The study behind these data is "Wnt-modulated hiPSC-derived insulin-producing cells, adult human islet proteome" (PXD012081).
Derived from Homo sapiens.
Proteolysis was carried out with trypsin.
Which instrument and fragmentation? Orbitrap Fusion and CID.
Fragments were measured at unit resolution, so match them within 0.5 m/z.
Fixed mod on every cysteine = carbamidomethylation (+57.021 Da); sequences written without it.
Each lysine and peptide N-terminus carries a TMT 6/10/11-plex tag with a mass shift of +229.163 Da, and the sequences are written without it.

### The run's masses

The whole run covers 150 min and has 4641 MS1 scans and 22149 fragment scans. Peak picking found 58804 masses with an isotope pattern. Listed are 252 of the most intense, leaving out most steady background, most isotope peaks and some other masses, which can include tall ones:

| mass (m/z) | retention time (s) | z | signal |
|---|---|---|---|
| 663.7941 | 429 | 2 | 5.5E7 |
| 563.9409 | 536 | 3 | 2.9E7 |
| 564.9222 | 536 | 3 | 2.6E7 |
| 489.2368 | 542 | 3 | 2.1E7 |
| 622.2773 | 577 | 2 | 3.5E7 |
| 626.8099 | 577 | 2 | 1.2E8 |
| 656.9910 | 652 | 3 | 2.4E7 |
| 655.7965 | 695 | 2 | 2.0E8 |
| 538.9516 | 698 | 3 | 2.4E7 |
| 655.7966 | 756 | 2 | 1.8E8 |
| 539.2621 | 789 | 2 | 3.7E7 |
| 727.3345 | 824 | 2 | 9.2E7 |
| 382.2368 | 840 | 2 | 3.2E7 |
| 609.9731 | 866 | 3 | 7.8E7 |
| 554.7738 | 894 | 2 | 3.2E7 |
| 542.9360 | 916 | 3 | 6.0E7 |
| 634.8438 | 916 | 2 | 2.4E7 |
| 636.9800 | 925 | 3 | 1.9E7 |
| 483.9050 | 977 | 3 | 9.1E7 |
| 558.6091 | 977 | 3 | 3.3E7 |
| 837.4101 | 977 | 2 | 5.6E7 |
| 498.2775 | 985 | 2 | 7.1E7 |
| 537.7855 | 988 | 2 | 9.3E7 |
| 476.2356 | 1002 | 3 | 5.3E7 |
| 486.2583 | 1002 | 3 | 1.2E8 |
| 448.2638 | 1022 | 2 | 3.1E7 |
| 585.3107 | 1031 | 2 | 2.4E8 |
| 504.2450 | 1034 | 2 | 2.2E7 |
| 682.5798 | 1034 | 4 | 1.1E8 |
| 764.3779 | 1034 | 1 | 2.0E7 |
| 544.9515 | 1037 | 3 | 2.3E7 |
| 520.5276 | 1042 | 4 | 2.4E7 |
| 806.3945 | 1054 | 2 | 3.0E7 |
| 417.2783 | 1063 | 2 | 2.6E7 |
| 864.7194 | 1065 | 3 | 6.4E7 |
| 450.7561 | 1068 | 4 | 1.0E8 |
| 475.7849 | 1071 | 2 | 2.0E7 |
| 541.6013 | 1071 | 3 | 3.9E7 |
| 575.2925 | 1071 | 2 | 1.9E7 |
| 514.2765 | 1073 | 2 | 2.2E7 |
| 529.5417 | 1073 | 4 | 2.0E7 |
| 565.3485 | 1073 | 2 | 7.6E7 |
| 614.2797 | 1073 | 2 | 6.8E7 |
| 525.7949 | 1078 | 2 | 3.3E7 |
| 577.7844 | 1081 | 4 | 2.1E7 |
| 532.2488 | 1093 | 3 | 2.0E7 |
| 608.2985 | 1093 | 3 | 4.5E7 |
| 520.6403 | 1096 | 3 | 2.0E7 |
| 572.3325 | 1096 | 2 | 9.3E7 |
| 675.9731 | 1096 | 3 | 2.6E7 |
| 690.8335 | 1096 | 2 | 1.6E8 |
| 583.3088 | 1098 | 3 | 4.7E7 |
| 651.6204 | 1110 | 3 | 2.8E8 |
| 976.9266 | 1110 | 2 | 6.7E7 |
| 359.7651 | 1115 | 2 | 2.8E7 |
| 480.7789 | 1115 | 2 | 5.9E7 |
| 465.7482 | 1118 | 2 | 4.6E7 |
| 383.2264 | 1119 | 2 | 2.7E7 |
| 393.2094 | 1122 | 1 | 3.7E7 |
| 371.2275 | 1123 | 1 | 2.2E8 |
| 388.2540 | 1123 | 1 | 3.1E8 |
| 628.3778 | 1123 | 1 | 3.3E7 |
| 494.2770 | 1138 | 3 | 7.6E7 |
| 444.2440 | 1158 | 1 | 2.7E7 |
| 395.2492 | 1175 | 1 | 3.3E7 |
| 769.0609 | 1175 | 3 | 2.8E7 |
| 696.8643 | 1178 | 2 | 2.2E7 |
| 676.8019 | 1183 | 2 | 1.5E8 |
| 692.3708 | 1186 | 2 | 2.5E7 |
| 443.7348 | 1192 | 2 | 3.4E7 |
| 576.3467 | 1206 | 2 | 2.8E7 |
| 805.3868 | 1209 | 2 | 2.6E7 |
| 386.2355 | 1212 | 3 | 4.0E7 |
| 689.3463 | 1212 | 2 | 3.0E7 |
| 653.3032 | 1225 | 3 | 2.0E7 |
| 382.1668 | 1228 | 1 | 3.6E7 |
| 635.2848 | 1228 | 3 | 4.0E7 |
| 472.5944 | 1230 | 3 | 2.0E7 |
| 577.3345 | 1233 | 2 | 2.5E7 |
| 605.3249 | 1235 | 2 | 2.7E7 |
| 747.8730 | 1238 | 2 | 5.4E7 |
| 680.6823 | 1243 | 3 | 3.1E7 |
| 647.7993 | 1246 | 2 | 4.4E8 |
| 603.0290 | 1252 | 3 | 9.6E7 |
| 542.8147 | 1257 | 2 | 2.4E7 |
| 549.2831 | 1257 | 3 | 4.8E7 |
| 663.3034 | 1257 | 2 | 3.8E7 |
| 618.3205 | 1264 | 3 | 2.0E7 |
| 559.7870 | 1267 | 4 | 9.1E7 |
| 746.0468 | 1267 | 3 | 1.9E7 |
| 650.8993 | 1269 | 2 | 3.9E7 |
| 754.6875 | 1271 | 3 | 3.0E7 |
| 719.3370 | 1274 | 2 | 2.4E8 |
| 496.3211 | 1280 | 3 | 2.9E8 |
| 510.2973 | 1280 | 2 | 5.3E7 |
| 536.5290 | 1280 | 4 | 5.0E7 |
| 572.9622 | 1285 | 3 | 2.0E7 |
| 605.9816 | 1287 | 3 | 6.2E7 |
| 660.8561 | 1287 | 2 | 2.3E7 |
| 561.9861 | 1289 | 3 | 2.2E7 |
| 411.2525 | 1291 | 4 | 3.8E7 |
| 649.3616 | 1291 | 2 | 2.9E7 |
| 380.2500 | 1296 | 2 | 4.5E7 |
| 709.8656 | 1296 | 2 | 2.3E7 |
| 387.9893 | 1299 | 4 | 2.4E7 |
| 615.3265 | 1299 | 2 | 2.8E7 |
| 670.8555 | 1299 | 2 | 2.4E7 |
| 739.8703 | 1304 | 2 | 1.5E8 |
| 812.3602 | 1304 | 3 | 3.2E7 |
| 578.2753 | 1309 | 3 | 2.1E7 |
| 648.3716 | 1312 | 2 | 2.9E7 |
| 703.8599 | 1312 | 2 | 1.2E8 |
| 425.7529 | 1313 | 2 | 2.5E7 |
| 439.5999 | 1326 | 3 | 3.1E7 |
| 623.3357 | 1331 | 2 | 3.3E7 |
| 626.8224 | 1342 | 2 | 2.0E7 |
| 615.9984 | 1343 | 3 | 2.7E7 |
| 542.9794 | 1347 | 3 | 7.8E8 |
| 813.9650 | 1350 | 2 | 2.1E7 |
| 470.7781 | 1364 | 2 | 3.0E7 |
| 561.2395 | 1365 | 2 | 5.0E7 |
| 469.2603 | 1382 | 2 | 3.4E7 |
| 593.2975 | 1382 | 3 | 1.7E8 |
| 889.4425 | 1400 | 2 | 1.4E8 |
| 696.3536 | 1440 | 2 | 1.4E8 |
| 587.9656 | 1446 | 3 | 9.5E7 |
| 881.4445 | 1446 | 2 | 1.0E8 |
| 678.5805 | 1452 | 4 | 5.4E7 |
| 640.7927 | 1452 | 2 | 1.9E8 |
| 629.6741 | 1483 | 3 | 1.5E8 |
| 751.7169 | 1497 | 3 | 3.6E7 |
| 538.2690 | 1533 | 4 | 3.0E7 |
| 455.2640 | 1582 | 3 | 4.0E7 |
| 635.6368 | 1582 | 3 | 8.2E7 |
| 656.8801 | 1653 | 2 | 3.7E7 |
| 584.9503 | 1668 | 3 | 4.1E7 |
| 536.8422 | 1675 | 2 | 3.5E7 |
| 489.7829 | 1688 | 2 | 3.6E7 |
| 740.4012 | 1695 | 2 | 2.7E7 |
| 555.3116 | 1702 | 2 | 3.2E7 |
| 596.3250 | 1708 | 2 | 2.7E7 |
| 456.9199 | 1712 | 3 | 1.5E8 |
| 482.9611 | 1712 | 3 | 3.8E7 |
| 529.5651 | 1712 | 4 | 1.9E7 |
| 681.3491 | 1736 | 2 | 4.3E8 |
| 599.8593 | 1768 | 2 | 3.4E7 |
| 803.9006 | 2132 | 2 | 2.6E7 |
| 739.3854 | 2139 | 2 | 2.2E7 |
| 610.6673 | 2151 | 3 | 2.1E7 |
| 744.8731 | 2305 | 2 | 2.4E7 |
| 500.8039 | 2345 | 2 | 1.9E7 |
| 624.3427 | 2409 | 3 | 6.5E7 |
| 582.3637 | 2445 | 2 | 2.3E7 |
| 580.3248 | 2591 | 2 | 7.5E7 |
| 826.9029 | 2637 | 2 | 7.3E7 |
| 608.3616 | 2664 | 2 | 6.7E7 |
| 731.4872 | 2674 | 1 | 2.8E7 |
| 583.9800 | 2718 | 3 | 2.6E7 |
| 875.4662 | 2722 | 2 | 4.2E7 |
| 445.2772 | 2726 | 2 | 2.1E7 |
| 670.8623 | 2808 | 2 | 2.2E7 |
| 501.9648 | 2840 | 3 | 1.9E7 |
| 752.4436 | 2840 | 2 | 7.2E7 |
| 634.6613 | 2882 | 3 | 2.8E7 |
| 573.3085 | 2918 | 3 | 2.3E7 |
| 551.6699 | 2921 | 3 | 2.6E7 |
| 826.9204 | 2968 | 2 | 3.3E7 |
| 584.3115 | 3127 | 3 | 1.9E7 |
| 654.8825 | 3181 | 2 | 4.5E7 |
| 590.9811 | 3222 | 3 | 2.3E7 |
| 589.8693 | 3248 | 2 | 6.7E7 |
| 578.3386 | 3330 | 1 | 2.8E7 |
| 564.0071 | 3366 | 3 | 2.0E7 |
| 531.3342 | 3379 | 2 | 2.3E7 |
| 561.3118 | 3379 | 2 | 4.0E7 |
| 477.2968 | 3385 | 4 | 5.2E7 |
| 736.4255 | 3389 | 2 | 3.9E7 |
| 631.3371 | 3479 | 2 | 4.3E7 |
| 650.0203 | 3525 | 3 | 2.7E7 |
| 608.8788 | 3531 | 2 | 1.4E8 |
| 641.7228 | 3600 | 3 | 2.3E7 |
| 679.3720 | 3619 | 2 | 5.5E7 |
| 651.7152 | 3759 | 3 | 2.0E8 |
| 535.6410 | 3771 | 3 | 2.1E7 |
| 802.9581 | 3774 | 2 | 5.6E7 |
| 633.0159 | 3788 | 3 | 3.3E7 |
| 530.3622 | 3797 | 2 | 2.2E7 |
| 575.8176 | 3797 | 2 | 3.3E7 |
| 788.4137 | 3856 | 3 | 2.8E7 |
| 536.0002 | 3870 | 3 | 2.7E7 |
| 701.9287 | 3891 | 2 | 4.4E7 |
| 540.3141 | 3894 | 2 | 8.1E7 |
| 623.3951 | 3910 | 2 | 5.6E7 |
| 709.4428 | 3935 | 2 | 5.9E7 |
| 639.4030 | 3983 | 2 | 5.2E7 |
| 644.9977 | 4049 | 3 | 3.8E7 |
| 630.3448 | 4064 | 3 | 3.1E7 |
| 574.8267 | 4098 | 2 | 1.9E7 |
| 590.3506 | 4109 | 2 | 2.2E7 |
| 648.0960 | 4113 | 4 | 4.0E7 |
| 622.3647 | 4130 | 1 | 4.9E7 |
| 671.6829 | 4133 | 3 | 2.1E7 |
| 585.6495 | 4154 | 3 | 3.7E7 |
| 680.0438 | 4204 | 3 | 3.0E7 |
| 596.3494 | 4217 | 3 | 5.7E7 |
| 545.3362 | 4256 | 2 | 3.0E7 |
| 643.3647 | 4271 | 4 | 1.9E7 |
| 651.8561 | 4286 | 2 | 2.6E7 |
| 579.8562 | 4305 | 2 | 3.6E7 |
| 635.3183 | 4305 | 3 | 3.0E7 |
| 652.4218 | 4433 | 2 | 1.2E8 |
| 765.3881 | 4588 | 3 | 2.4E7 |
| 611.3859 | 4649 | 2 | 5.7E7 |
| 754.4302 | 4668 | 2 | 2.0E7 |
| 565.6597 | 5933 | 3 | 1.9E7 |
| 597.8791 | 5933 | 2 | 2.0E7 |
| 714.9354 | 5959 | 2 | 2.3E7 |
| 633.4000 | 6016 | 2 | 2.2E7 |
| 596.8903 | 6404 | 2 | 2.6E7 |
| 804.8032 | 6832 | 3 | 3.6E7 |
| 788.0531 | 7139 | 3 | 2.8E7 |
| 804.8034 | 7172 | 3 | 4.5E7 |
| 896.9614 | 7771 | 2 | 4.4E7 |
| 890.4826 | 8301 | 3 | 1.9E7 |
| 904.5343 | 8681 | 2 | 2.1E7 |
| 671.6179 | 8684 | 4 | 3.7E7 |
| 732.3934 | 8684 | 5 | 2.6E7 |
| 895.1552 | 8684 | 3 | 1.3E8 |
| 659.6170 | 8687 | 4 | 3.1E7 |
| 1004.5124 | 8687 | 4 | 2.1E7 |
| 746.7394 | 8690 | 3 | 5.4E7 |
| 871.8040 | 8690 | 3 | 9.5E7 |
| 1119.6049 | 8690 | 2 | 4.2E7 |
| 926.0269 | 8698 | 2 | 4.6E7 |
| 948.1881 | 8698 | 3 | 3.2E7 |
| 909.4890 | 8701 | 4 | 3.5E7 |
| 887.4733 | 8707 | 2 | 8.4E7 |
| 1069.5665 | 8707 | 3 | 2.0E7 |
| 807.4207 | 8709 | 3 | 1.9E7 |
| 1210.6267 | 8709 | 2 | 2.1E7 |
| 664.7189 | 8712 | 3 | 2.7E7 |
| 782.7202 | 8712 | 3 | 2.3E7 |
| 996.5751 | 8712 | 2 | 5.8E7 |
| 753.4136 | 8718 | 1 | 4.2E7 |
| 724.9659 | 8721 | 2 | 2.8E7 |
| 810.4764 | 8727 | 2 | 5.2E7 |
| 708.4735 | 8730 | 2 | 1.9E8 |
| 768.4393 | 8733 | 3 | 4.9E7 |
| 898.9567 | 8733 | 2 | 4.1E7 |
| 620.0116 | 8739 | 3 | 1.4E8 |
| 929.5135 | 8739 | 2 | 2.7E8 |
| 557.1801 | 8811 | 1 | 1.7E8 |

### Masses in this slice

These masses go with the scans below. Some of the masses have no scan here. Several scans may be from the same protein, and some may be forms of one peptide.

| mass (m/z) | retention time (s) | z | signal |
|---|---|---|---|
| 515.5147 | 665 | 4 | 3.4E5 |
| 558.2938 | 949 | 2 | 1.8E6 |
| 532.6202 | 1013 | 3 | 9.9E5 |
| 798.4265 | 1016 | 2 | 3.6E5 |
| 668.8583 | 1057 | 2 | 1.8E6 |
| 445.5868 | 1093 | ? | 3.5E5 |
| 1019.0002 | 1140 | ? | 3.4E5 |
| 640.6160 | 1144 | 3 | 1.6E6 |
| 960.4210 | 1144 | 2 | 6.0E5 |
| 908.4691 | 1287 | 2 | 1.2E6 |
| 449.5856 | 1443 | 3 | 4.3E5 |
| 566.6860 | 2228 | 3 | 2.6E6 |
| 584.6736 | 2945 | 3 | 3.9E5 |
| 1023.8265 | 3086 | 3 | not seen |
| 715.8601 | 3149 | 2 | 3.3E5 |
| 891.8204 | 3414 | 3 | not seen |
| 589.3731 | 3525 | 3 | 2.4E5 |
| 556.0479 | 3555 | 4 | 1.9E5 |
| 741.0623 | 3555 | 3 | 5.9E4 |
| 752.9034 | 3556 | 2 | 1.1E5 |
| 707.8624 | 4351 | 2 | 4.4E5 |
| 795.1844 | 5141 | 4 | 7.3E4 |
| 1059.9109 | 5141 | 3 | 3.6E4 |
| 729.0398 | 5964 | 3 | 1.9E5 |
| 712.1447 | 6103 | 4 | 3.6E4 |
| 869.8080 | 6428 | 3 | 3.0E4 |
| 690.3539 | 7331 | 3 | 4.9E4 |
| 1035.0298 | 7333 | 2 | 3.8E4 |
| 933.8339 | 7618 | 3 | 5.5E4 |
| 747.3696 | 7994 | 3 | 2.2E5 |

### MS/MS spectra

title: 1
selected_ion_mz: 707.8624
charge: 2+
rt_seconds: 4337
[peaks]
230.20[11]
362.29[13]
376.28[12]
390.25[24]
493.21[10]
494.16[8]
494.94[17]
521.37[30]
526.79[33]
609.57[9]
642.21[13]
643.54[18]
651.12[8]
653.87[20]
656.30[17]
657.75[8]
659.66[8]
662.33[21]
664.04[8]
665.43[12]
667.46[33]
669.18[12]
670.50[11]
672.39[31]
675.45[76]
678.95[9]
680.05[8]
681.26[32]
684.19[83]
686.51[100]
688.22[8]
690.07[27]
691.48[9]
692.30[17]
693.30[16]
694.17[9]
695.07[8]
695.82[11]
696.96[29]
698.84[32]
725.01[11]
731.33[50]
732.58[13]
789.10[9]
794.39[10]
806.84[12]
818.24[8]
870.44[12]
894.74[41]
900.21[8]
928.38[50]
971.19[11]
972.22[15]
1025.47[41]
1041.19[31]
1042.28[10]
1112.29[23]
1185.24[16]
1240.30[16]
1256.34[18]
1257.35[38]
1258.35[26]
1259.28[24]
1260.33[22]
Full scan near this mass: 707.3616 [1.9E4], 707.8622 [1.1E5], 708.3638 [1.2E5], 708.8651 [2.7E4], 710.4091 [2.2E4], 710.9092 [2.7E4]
Fragment ions:
ion	m/z
a1	362.29
b1	390.25
a2	493.21
b2	521.37
a3	656.30
b3	684.19
precursor-H2O^2	698.84
y6	731.33
y7	894.74
b5	928.38
y8	1025.47
Putative peptide: CMYPFIAQR [near certain, 99%]
From: Retinol dehydrogenase 10 (RDH10, Q8IZV5)

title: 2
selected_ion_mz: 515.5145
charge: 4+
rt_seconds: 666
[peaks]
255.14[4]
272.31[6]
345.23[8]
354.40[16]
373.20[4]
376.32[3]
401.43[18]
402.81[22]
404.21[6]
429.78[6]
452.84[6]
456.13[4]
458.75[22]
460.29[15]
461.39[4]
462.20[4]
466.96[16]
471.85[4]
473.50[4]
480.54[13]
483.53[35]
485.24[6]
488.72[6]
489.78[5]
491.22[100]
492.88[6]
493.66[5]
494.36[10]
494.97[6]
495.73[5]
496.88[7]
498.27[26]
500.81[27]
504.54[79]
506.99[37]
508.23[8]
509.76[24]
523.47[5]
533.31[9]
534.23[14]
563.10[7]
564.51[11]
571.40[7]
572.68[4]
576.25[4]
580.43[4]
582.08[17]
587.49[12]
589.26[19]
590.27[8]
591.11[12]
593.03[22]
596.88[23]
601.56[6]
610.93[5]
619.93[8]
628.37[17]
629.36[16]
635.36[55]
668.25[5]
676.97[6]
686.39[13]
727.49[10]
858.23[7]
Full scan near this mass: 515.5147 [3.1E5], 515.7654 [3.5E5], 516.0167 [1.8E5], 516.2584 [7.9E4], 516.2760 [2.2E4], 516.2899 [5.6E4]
Fragment ions:
ion	m/z
y2	272.31
b4^2	345.23
y3	373.20
a2	376.32
b8^3	401.43
b5^2	402.81
b2	404.21
y8^2	429.78
y4	460.29
y4 iso1	461.39
b6^2	466.96
b11^3	491.22
y13^3	509.76
b3	533.31
b12^3	534.23
y10^2	564.51
y5	589.26
y5 iso1	590.27
b14^3	596.88
b8^2	601.56
y11^2	628.37
Putative peptide: SSERDQLRPGDESTPR [near certain, 98%]
From: Capping protein-inhibiting regulator of actin dynamics (CRACD, Q6ZU35)

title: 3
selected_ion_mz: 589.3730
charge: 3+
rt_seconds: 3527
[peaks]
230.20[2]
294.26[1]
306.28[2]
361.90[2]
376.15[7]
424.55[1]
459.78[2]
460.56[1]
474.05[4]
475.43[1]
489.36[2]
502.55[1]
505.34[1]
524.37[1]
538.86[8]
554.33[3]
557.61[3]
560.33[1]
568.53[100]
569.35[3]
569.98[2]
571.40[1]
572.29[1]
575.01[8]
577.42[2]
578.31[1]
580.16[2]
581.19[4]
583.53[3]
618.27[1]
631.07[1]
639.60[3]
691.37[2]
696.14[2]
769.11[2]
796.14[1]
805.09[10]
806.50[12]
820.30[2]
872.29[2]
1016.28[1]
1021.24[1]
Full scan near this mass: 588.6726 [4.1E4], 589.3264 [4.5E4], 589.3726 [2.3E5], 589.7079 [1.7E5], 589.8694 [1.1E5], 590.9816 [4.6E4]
Fragment ions:
ion	m/z
y1	376.15
b4^2	474.05
y8-H2O^2	581.19
precursor-H2O^3	583.53
b7^2	639.60
y4	691.37
Putative peptide: KYPVETTLK [very likely, 90%]
From: Biorientation of chromosomes in cell division protein 1-like 1 (BOD1L1, Q8NFC6)

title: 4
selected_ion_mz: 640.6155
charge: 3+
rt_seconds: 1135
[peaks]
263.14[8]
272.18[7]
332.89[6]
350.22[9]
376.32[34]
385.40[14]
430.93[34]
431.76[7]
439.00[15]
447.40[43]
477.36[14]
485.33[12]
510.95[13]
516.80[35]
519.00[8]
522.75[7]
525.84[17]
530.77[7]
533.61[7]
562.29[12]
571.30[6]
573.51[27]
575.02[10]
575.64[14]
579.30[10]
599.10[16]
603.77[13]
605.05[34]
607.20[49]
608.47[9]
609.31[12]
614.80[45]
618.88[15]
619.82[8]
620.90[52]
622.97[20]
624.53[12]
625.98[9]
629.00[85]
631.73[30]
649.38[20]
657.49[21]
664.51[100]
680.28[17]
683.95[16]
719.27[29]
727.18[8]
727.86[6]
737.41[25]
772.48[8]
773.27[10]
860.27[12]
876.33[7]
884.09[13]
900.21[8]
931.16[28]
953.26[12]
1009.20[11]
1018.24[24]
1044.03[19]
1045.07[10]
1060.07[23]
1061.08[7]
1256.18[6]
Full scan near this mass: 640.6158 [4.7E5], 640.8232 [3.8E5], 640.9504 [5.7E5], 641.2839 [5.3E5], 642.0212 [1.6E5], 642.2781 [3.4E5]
Fragment ions:
ion	m/z
y1	376.32
y6^2	439.00
y7^2	519.00
b6^2	522.75
b7-H2O^2	562.29
b7^2	571.30
y8^2	599.10
b8^2	620.90
y3	622.97
b9^2	649.38
y4	680.28
b11^2	772.48
y6	876.33
b5	884.09
b6	1044.03
b6 iso1	1045.07
Putative peptide: SCCSCCPVGCSK [very likely, 90%]
From: Metallothionein-1F (MT1F, P04733)

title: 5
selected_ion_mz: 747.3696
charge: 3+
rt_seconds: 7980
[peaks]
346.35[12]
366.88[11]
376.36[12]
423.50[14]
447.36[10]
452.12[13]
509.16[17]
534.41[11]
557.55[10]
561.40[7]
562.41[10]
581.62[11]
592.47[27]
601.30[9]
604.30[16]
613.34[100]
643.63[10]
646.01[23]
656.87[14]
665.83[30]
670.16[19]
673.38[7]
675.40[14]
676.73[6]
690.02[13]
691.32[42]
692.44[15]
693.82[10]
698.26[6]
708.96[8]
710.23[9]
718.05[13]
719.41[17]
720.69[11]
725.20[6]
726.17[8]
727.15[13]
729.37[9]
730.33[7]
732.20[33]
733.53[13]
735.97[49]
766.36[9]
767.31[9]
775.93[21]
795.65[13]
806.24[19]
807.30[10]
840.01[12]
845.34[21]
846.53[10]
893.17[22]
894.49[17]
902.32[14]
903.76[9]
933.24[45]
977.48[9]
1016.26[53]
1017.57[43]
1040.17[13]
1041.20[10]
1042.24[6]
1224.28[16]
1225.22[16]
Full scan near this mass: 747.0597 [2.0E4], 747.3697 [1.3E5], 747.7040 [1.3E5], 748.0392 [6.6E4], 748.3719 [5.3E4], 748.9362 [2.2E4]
Fragment ions:
ion	m/z
y13^2	670.16
y7-H2O	673.38
b4	675.40
y7	691.32
y7 iso1	692.44
y14^2	698.26
b12-H2O^2	708.96
b12^2	718.05
b5	732.20
b13-H2O^2	766.36
y8	806.24
y8 iso1	807.30
y17^2	840.01
b6	845.34
b6 iso1	846.53
y9	893.17
b7	902.32
y19^2	977.48
b8	1016.26
y10	1040.17
y10 iso1	1041.20
y12	1224.28
Putative peptide: GQM[+15.9949]LGLGNPSFSDPFTGGGR [near certain, 99%]
From: Phospholipase A-2-activating protein (PLAA, Q9Y263)

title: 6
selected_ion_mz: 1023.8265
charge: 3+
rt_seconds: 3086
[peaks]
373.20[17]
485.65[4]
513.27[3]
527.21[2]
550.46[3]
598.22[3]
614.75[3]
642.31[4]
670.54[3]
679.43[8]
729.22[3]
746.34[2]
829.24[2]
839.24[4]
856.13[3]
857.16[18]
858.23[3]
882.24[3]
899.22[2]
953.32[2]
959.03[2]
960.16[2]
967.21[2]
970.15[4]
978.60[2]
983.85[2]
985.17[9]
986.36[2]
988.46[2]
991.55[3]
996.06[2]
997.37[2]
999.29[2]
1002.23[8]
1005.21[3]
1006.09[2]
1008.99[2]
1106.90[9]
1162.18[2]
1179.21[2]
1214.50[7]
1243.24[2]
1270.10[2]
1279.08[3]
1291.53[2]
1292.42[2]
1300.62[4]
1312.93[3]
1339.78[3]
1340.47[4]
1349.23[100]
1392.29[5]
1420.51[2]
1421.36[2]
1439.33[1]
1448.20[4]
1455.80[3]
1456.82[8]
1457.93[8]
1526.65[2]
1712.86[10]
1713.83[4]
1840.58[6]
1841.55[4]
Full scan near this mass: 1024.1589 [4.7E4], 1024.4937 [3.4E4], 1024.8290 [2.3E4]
Fragment ions:
ion	m/z
y3	373.20
b3	513.27
y11^2	614.75
b4	642.31
y12^2	679.43
b5	729.22
b6-H2O	839.24
b6 or b14^2	857.16
y8-NH3	882.24
y20^2	1106.90
y22^2	1214.50
y23-H2O^2	1270.10
y23^2	1279.08
b22^2	1291.53
b23^2	1349.23
y25^2	1392.29
b25^2	1448.20
b11	1455.80
b12	1526.65
b14	1712.86
b14 iso1	1713.83
Putative peptide: GPEESQPPQLYAADEEEAPGTRDPTR [near certain, 99%]
From: Exosome complex component MTR3 (EXOSC6, Q5RKV6)

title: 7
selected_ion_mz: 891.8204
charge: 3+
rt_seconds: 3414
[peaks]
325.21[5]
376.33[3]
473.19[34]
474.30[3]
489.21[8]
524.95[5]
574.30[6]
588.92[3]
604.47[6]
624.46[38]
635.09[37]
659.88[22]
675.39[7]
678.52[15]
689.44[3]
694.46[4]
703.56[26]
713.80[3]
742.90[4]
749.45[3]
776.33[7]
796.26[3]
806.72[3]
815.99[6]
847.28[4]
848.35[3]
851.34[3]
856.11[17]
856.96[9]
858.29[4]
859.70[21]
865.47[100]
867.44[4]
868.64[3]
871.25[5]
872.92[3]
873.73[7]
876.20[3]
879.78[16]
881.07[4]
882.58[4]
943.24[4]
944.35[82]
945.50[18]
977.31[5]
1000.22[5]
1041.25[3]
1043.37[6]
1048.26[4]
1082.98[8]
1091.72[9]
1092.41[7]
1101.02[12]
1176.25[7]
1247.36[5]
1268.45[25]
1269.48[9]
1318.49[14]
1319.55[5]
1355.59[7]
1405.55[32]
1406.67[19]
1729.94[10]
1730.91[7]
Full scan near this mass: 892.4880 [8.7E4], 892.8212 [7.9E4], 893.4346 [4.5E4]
Fragment ions:
ion	m/z
y2	473.19
y2 iso1	474.30
y3	574.30
b11^2	624.46
y10^2	635.09
b12^2	659.88
y4	675.39
y11^2	678.52
b13^2	703.56
y12^2	713.80
b14-H2O^2	742.90
y13^2	749.45
y5	776.33
b15-H2O^2	806.72
b15^2	815.99
y6	847.28
b16^2	865.47
y7	944.35
y7 iso1	945.50
b8	977.31
y8	1043.37
b9	1048.26
b21^2	1101.02
b11	1247.36
y10	1268.45
y10 iso1	1269.48
b12	1318.49
b12 iso1	1319.55
y11	1355.59
b13	1405.55
b13 iso1	1406.67
Putative peptide: STSVSSQAAQAASPQVPATTTPK [near certain, 99%]
From: Dystonin (DST, Q03001)

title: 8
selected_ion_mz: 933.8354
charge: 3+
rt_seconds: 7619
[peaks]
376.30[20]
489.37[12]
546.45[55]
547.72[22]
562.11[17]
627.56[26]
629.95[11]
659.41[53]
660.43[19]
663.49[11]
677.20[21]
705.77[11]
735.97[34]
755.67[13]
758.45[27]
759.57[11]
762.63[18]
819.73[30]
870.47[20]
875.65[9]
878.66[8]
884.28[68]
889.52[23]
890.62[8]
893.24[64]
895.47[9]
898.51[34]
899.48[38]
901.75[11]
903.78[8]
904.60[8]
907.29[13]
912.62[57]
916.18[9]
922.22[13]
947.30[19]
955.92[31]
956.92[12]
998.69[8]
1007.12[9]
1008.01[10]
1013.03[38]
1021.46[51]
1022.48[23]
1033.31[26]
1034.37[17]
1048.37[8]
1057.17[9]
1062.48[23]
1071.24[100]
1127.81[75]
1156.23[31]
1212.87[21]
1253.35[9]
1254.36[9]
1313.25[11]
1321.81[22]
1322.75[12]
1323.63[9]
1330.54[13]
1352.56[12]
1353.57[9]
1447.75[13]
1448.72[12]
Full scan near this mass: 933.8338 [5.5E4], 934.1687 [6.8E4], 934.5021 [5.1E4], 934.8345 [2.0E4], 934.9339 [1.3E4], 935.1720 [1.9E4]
Fragment ions:
ion	m/z
y1	376.30
y2	489.37
y3	546.45
b9^2	627.56
y4	659.41
y4 iso1	660.43
b11^2	705.77
y5	758.45
y5 iso1	759.57
b12^2	762.63
b14^2	884.28
y6	889.52
y6 iso1	890.62
b15^2	912.62
b16^2	955.92
b7 or b17^2	1021.46
b18^2	1071.24
b19^2	1127.81
b20^2	1156.23
b21^2	1212.87
b10	1352.56
b10 iso1	1353.57
y12	1447.75
y12 iso1	1448.72
Putative peptide: RLTGSYNTMVGNNEGSMVLGLK [near certain, 99%]
From: Sorting and assembly machinery component 50 homolog (SAMM50, Q9Y512)

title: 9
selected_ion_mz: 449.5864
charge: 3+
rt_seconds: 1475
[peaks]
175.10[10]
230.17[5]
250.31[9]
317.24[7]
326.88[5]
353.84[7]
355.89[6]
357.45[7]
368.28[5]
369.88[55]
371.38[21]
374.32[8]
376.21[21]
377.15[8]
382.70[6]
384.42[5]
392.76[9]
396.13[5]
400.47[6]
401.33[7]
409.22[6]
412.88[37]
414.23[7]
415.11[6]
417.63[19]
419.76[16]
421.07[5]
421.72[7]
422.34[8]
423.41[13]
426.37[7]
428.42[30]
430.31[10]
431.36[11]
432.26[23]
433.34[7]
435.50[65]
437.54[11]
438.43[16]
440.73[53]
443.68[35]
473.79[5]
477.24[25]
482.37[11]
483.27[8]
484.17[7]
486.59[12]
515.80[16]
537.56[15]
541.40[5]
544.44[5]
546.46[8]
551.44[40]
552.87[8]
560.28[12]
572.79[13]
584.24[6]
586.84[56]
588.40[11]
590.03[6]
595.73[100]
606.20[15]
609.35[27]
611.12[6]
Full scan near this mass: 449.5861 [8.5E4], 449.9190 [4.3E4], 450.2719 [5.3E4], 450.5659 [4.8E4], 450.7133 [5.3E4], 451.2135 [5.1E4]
Fragment ions:
ion	m/z
y1	175.10
b2^2	250.31
y3	317.24
y6^2	368.28
b4^2	371.38
precursor-H2O^3	443.68
y4	477.24
b2-NH3	482.37
b6^2	515.80
b7^2	551.44
b8^2	586.84
y5	606.20
Putative peptide: LRIEECAAR [near certain, 99%]
From: Methylmalonyl-CoA mutase, mitochondrial (MMUT, P22033)

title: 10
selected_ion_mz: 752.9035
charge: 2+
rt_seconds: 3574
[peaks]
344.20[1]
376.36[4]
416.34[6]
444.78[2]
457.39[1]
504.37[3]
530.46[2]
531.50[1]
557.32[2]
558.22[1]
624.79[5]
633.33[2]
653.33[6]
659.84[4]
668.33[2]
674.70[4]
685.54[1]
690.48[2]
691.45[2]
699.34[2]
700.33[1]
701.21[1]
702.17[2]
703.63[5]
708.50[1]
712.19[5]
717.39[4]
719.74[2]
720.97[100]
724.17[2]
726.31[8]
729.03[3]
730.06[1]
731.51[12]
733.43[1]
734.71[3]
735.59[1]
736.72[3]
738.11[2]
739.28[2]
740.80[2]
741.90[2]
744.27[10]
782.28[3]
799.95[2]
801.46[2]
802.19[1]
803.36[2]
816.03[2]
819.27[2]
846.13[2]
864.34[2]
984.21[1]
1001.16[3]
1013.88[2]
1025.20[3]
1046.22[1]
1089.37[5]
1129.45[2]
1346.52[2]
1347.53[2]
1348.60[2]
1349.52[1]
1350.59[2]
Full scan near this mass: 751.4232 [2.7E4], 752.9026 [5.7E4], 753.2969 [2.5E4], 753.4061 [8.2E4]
Fragment ions:
ion	m/z
y4	416.34
b4	717.39
b7	1089.37
Putative peptide: NIM[+15.9949]LEQDIAGR [very likely, 90%]
From: Dystonin (DST, Q03001)

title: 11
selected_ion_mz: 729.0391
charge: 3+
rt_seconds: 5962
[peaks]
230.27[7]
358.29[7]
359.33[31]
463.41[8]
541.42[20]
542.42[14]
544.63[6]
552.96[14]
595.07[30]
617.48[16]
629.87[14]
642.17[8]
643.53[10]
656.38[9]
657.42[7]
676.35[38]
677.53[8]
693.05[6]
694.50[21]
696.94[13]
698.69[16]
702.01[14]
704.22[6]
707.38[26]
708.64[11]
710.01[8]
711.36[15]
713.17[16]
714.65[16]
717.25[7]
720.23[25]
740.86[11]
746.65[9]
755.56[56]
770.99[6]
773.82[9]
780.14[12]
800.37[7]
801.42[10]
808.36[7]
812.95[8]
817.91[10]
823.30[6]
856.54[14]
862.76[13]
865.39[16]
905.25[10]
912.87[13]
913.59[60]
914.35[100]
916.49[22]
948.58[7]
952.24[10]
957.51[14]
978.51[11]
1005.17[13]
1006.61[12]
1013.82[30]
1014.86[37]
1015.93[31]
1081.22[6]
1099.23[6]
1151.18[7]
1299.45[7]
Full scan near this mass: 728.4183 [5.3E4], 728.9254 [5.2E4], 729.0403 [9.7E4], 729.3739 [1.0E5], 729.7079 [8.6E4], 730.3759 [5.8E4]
Fragment ions:
ion	m/z
y3	359.33
b7^2	541.42
y7^2	552.96
y8^2	617.48
b4	676.35
b4 iso1	677.53
y10^2	755.56
y11^2	812.95
b5	823.30
b10^2	856.54
y12^2	862.76
y13^2	912.87
b11^2	914.35
b12-H2O^2	948.58
b12^2	957.51
Putative peptide: MTVDFEECLKDSPR [near certain, 99%]
From: Arf-GAP with coiled-coil, ANK repeat and PH domain-containing protein 2 (ACAP2, Q15057)

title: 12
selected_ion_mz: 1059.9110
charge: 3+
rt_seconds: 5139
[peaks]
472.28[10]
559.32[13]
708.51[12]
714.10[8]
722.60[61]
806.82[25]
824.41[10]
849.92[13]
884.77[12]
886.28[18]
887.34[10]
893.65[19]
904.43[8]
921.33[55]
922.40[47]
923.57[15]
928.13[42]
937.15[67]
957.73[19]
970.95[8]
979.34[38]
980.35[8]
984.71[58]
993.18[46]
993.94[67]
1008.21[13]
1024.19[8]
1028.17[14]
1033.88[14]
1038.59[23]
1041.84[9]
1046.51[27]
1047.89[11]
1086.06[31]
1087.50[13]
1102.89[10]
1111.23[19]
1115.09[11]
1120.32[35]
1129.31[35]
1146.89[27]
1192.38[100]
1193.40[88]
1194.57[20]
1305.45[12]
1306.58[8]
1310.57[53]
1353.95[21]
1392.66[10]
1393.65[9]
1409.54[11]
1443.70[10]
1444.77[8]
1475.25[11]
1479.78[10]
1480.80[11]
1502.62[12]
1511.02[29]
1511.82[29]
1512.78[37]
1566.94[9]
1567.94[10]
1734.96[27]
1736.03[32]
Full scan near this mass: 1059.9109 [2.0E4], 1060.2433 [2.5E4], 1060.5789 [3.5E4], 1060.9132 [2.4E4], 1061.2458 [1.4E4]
Fragment ions:
ion	m/z
b9^2	722.60
y7	824.41
b12^2	849.92
b6	886.28
b6 iso1	887.34
b13^2	893.65
y8	921.33
b14^2	937.15
b15^2	993.94
y9	1008.21
b16^2	1041.84
y18^2	1046.51
b17^2 or b8	1086.06
y19^2	1111.23
b18^2	1129.31
y20^2	1146.89
y11	1192.38
y11 iso1	1193.40
y12	1305.45
y12 iso1	1306.58
y23^2	1310.57
y24^2	1353.95
y13	1392.66
y13 iso1	1393.65
b9	1443.70
b9 iso1	1444.77
y14	1479.78
b25^2	1502.62
Putative peptide: NQSPTEAEKPASSSLPSSPPPQLLTR [near certain, 99%]
From: Nuclear pore complex protein Nup88 (NUP88, Q99567)

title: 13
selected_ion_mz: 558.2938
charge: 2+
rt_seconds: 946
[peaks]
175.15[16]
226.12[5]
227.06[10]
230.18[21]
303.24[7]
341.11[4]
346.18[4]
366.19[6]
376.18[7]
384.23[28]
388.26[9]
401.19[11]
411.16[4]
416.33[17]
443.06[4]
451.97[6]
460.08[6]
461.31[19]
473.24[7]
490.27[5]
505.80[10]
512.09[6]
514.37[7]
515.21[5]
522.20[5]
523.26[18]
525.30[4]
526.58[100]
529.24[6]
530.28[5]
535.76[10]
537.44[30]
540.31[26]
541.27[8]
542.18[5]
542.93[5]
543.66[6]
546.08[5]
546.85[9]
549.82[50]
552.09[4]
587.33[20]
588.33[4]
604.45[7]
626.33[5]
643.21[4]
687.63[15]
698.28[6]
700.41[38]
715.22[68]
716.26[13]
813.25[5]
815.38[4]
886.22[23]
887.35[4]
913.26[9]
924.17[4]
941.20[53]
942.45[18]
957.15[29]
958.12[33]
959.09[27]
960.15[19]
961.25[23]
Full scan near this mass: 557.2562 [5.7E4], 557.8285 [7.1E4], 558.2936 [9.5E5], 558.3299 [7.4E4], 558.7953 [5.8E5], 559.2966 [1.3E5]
Fragment ions:
ion	m/z
y1	175.15
y3-NH3	384.23
a1	388.26
y3	401.19
b1	416.33
b2	473.24
y4	529.24
b3	587.33
b3 iso1	588.33
y5-NH3	626.33
y5	643.21
b4-NH3	698.28
y6	700.41
b4	715.22
b4 iso1	716.26
b6	941.20
Putative peptide: WGNQPER [near certain, 98%]
From: NADH-ubiquinone oxidoreductase chain 4 (MT-ND4, P03905)

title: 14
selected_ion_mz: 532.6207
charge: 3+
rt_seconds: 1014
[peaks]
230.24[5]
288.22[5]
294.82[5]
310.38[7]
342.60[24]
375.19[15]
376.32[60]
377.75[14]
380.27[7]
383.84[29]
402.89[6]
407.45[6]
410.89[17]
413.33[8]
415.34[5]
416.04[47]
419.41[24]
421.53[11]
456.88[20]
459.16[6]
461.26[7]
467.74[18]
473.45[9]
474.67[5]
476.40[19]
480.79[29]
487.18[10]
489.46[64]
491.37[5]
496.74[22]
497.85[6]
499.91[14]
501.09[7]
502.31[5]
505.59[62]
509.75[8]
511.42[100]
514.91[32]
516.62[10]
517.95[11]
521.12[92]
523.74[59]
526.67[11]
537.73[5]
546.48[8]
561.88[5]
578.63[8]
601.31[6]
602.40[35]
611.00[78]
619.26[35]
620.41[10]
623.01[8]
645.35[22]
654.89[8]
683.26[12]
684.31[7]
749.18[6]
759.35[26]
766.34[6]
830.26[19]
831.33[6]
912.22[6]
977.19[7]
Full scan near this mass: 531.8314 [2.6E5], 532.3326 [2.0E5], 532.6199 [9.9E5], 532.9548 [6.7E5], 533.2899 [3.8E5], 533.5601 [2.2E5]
Fragment ions:
ion	m/z
y3^2	310.38
y1	376.32
b5^2	380.27
y4^2	383.84
b6^2	416.04
y5^2	419.41
y6^2	476.40
y2-H2O	487.18
b7^2	489.46
precursor-H2O^3	526.67
b8^2	546.48
y3-H2O	601.31
b9^2	611.00
y3	619.26
y3 iso1	620.41
b4	645.35
b5	759.35
y4	766.34
b6	830.26
b6 iso1	831.33
Putative peptide: QSSINAM[+15.9949]NEK [near certain, 99%]
From: Dystonin (DST, Q03001)

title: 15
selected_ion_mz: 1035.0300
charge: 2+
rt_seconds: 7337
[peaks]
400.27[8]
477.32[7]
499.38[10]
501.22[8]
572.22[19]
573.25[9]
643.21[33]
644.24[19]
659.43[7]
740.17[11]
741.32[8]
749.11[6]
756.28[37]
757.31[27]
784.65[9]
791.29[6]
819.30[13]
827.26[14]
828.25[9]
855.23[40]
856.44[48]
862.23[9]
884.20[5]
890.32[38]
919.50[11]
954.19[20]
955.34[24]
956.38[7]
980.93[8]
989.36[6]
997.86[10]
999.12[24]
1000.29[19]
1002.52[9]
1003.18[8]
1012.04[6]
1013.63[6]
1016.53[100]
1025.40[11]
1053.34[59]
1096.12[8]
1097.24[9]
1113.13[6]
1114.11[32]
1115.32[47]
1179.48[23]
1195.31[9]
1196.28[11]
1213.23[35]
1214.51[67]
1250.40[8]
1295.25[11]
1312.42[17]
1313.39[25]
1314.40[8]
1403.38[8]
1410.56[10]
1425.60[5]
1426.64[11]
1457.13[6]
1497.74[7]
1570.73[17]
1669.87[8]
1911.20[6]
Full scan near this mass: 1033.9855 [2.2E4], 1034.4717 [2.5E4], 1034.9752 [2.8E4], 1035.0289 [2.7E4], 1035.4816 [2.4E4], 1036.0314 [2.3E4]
Fragment ions:
ion	m/z
b2	400.27
b3	499.38
b4	659.43
a5	791.29
b5	819.30
a6	862.23
b6	890.32
y9	919.50
y10	1016.53
a7	1025.40
b7	1053.34
y11	1179.48
y12	1250.40
y13	1410.56
y14	1570.73
y15	1669.87
Putative peptide: GLVCCAYPPGAFVSVSR [very likely, 90%]
From: Phospholipase A-2-activating protein (PLAA, Q9Y263)

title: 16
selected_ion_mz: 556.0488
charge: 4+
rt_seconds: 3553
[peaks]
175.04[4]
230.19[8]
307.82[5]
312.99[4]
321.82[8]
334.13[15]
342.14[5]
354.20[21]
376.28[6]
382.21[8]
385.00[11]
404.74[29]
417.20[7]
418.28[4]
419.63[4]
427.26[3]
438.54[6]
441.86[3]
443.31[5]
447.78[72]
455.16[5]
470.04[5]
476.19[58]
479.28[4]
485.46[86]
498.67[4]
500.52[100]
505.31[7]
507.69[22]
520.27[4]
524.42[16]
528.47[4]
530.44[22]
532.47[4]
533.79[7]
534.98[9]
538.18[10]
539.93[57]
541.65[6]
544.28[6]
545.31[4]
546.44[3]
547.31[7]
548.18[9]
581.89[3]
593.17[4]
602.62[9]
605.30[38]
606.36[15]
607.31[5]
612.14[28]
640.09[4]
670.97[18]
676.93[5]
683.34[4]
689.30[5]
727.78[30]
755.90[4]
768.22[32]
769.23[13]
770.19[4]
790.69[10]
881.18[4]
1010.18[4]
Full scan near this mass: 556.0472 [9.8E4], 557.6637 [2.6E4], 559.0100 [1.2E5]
Fragment ions:
ion	m/z
y1	175.04
y6^2	385.00
b7^3	404.74
y3	417.20
b8^3	447.78
b9^3	485.46
b5^2	500.52
b3	505.31
b10^3	539.93
y4	548.18
b12^3 or y10-H2O^2	602.62
y5	605.30
y10^2	612.14
b8^2	670.97
b9^2	727.78
y6	768.22
y6 iso1	769.23
y11^2	790.69
Putative peptide: STSHKPDEIYGMIER [near certain, 99%]
From: N(6)-adenosine-methyltransferase catalytic subunit METTL3 (METTL3, Q86U44)

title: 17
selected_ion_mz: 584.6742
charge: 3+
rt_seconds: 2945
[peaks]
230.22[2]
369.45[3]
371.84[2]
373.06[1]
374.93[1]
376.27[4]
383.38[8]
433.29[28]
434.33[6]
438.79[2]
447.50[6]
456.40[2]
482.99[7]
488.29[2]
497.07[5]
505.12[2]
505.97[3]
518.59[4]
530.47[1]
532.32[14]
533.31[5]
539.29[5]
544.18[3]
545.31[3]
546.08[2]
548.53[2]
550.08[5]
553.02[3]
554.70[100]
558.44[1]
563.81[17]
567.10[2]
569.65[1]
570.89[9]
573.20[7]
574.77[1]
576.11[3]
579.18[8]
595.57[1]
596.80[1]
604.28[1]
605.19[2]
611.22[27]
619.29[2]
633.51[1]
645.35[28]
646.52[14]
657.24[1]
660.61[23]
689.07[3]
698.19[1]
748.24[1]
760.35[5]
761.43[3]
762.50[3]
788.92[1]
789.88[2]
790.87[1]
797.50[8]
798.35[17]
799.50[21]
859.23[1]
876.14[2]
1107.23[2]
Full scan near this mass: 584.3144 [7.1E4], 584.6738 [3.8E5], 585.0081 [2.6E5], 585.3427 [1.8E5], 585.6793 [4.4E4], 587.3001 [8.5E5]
Fragment ions:
ion	m/z
y1	376.27
b4^2	383.38
y2	433.29
y2 iso1	434.33
y3	532.32
y3 iso1	533.31
b7^2	554.70
b8^2	611.22
y4	645.35
y4 iso1	646.52
b9^2	660.61
b10^2	689.07
y5	760.35
y5 iso1	761.43
Putative peptide: SRYEQVDLVGK [near certain, 99%]
From: ATP-dependent RNA helicase DDX50 (DDX50, Q9BQ39)

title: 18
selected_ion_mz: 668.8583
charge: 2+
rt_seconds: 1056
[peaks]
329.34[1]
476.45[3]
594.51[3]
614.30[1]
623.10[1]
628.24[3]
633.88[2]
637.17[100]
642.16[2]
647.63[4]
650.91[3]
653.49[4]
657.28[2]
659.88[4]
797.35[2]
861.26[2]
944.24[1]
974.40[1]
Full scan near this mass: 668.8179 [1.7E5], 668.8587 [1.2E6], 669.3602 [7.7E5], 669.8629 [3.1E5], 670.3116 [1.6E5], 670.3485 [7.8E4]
Fragment ions:
ion	m/z
y4	476.45
precursor-H2O^2	659.88
Putative peptide: VQM[+15.9949]QELSTR [very likely, 90%]
From: Dystonin (DST, Q03001)

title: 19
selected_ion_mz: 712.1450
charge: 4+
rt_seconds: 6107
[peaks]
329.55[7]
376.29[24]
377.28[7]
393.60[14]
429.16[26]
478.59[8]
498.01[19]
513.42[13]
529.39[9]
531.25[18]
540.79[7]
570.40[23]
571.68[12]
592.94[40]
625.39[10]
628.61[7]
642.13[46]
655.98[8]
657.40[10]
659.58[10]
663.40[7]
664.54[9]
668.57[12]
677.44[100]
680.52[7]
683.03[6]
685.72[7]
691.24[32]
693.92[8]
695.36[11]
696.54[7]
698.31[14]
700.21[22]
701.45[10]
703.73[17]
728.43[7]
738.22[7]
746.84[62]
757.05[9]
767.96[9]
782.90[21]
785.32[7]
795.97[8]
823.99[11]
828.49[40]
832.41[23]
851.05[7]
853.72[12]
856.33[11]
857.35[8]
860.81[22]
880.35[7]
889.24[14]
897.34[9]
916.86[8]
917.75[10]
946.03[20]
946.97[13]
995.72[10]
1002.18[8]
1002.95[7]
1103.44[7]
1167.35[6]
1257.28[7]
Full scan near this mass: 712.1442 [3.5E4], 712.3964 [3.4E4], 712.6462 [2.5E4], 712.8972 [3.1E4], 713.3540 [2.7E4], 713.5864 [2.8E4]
Fragment ions:
ion	m/z
y1	376.29
y1 iso1	377.28
y13^3	498.01
y2	513.42
b3	529.39
y3	570.40
y16^3	592.94
y11^2	642.13
b4	657.40
y12-H2O^2	668.57
y12^2	677.44
y5-NH3	695.36
b12^2	746.84
b13^2	782.90
b5	785.32
a6	828.49
b14^2	832.41
b6	856.33
b6 iso1	857.35
b15^2	860.81
b16^2	916.86
y17^2	946.03
y18^2	995.72
b18-H2O^2	1002.18
b20^2	1103.44
b22^2	1167.35
Putative peptide: EVAQQAVDADVHAVGISTLAAGHK [near certain, 99%]
From: Methylmalonyl-CoA mutase, mitochondrial (MMUT, P22033)

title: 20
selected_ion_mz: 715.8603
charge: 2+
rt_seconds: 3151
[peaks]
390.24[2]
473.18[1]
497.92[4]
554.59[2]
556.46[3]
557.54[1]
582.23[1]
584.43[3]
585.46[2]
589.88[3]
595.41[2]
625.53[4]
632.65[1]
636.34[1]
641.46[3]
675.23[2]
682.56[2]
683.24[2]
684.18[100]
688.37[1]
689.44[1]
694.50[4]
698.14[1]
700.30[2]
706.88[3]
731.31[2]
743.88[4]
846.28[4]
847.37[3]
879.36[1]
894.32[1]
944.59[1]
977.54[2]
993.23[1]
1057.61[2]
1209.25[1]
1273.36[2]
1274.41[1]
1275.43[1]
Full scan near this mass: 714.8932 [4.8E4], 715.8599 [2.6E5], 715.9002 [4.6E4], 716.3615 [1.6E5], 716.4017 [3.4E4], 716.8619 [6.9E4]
Fragment ions:
ion	m/z
b3-NH3	683.24
precursor-H2O^2	706.88
b6	1057.61
Putative peptide: CM[+15.9949]YPFIAQR [very likely, 90%]
From: Retinol dehydrogenase 10 (RDH10, Q8IZV5)

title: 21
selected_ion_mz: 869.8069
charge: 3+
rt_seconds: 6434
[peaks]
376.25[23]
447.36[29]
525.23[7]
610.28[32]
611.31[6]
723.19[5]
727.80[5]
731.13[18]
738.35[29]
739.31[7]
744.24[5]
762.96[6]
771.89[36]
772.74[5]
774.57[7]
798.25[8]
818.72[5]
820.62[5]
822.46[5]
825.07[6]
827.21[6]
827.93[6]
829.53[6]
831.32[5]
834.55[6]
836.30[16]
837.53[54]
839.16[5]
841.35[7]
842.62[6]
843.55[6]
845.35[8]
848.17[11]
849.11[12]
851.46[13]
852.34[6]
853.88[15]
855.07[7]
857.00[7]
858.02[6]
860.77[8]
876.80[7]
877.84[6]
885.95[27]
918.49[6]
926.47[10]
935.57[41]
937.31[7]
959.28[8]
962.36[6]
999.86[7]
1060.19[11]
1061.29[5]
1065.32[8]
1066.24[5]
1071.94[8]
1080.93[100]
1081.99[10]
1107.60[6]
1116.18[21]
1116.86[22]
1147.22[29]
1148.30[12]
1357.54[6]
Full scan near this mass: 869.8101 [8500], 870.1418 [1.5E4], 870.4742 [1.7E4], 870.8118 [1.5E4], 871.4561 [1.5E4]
Fragment ions:
ion	m/z
y1	376.25
y2	447.36
b3-H2O	525.23
y3	610.28
y3 iso1	611.31
y11^2	731.13
y4	738.35
y4 iso1	739.31
b5	744.24
b13^2	771.89
y12^2	774.57
y13^2	825.07
b6	831.32
b14^2	836.30
y5	837.53
b15^2	885.95
y6-H2O	918.49
b16-H2O^2	926.47
b16^2	935.57
b7	959.28
b18-H2O^2	1071.94
b18^2	1080.93
b19^2	1116.86
b11	1357.54
Putative peptide: AIESNSQTSPLNAEVVQYAK [near certain, 99%]
From: F-box/LRR-repeat protein 4 (FBXL4, Q9UKA2)

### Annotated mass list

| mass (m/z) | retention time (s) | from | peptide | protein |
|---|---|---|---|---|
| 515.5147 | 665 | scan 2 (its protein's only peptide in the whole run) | SSERDQLRPGDESTPR | CRACD (rests on one peptide) |
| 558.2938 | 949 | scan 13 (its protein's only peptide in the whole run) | WGNQPER | MT-ND4 (rests on one peptide) |
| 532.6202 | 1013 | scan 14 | QSSINAM[+15.9949]NEK | DST |
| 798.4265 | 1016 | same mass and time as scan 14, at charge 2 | QSSINAM[+15.9949]NEK | DST |
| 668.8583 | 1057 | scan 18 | VQM[+15.9949]QELSTR | DST |
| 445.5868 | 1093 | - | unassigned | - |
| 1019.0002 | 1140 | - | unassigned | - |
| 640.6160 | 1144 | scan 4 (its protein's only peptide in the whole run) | SCCSCCPVGCSK | MT1F (rests on one peptide) |
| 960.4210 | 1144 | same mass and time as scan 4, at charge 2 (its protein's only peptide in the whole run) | SCCSCCPVGCSK | MT1F (rests on one peptide) |
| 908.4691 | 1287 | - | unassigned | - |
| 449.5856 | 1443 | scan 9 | LRIEECAAR | MMUT |
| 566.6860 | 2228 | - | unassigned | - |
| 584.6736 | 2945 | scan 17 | SRYEQVDLVGK | DDX50 |
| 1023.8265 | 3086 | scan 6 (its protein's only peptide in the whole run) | GPEESQPPQLYAADEEEAPGTRDPTR | EXOSC6 (rests on one peptide) |
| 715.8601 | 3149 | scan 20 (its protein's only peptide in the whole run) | CM[+15.9949]YPFIAQR | RDH10 (rests on one peptide) |
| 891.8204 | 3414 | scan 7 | STSVSSQAAQAASPQVPATTTPK | DST |
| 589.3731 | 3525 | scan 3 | KYPVETTLK | BOD1L1 |
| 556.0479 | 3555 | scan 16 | STSHKPDEIYGMIER | METTL3 |
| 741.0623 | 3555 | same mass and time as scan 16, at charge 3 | STSHKPDEIYGMIER | METTL3 |
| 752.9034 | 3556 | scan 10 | NIM[+15.9949]LEQDIAGR | DST |
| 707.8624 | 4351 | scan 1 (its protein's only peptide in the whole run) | CMYPFIAQR | RDH10 (rests on one peptide) |
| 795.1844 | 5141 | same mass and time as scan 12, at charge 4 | NQSPTEAEKPASSSLPSSPPPQLLTR | NUP88 |
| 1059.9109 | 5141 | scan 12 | NQSPTEAEKPASSSLPSSPPPQLLTR | NUP88 |
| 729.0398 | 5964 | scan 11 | MTVDFEECLKDSPR | ACAP2 |
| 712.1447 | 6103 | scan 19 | EVAQQAVDADVHAVGISTLAAGHK | MMUT |
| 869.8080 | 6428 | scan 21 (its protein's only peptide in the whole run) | AIESNSQTSPLNAEVVQYAK | FBXL4 (rests on one peptide) |
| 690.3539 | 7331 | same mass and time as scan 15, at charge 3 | GLVCCAYPPGAFVSVSR | PLAA |
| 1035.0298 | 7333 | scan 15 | GLVCCAYPPGAFVSVSR | PLAA |
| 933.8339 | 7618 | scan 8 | RLTGSYNTMVGNNEGSMVLGLK | SAMM50 |
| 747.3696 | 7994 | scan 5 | GQM[+15.9949]LGLGNPSFSDPFTGGGR | PLAA |

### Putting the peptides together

- Scans 5 and 15: 2 peptides of Phospholipase A-2-activating protein (PLAA, Q9Y263). These scans cover residues 23-39 and 457-476 of its 795 residues.
- Scans 7, 10, 14 and 18: 4 peptides of Dystonin (DST, Q03001). These scans cover residues 4200-4220, 6894-6902 and 7420-7442 of its 7570 residues.
- Scans 9 and 19: 2 peptides of Methylmalonyl-CoA mutase, mitochondrial (MMUT, P22033). These scans cover residues 466-474 and 656-679 of its 750 residues.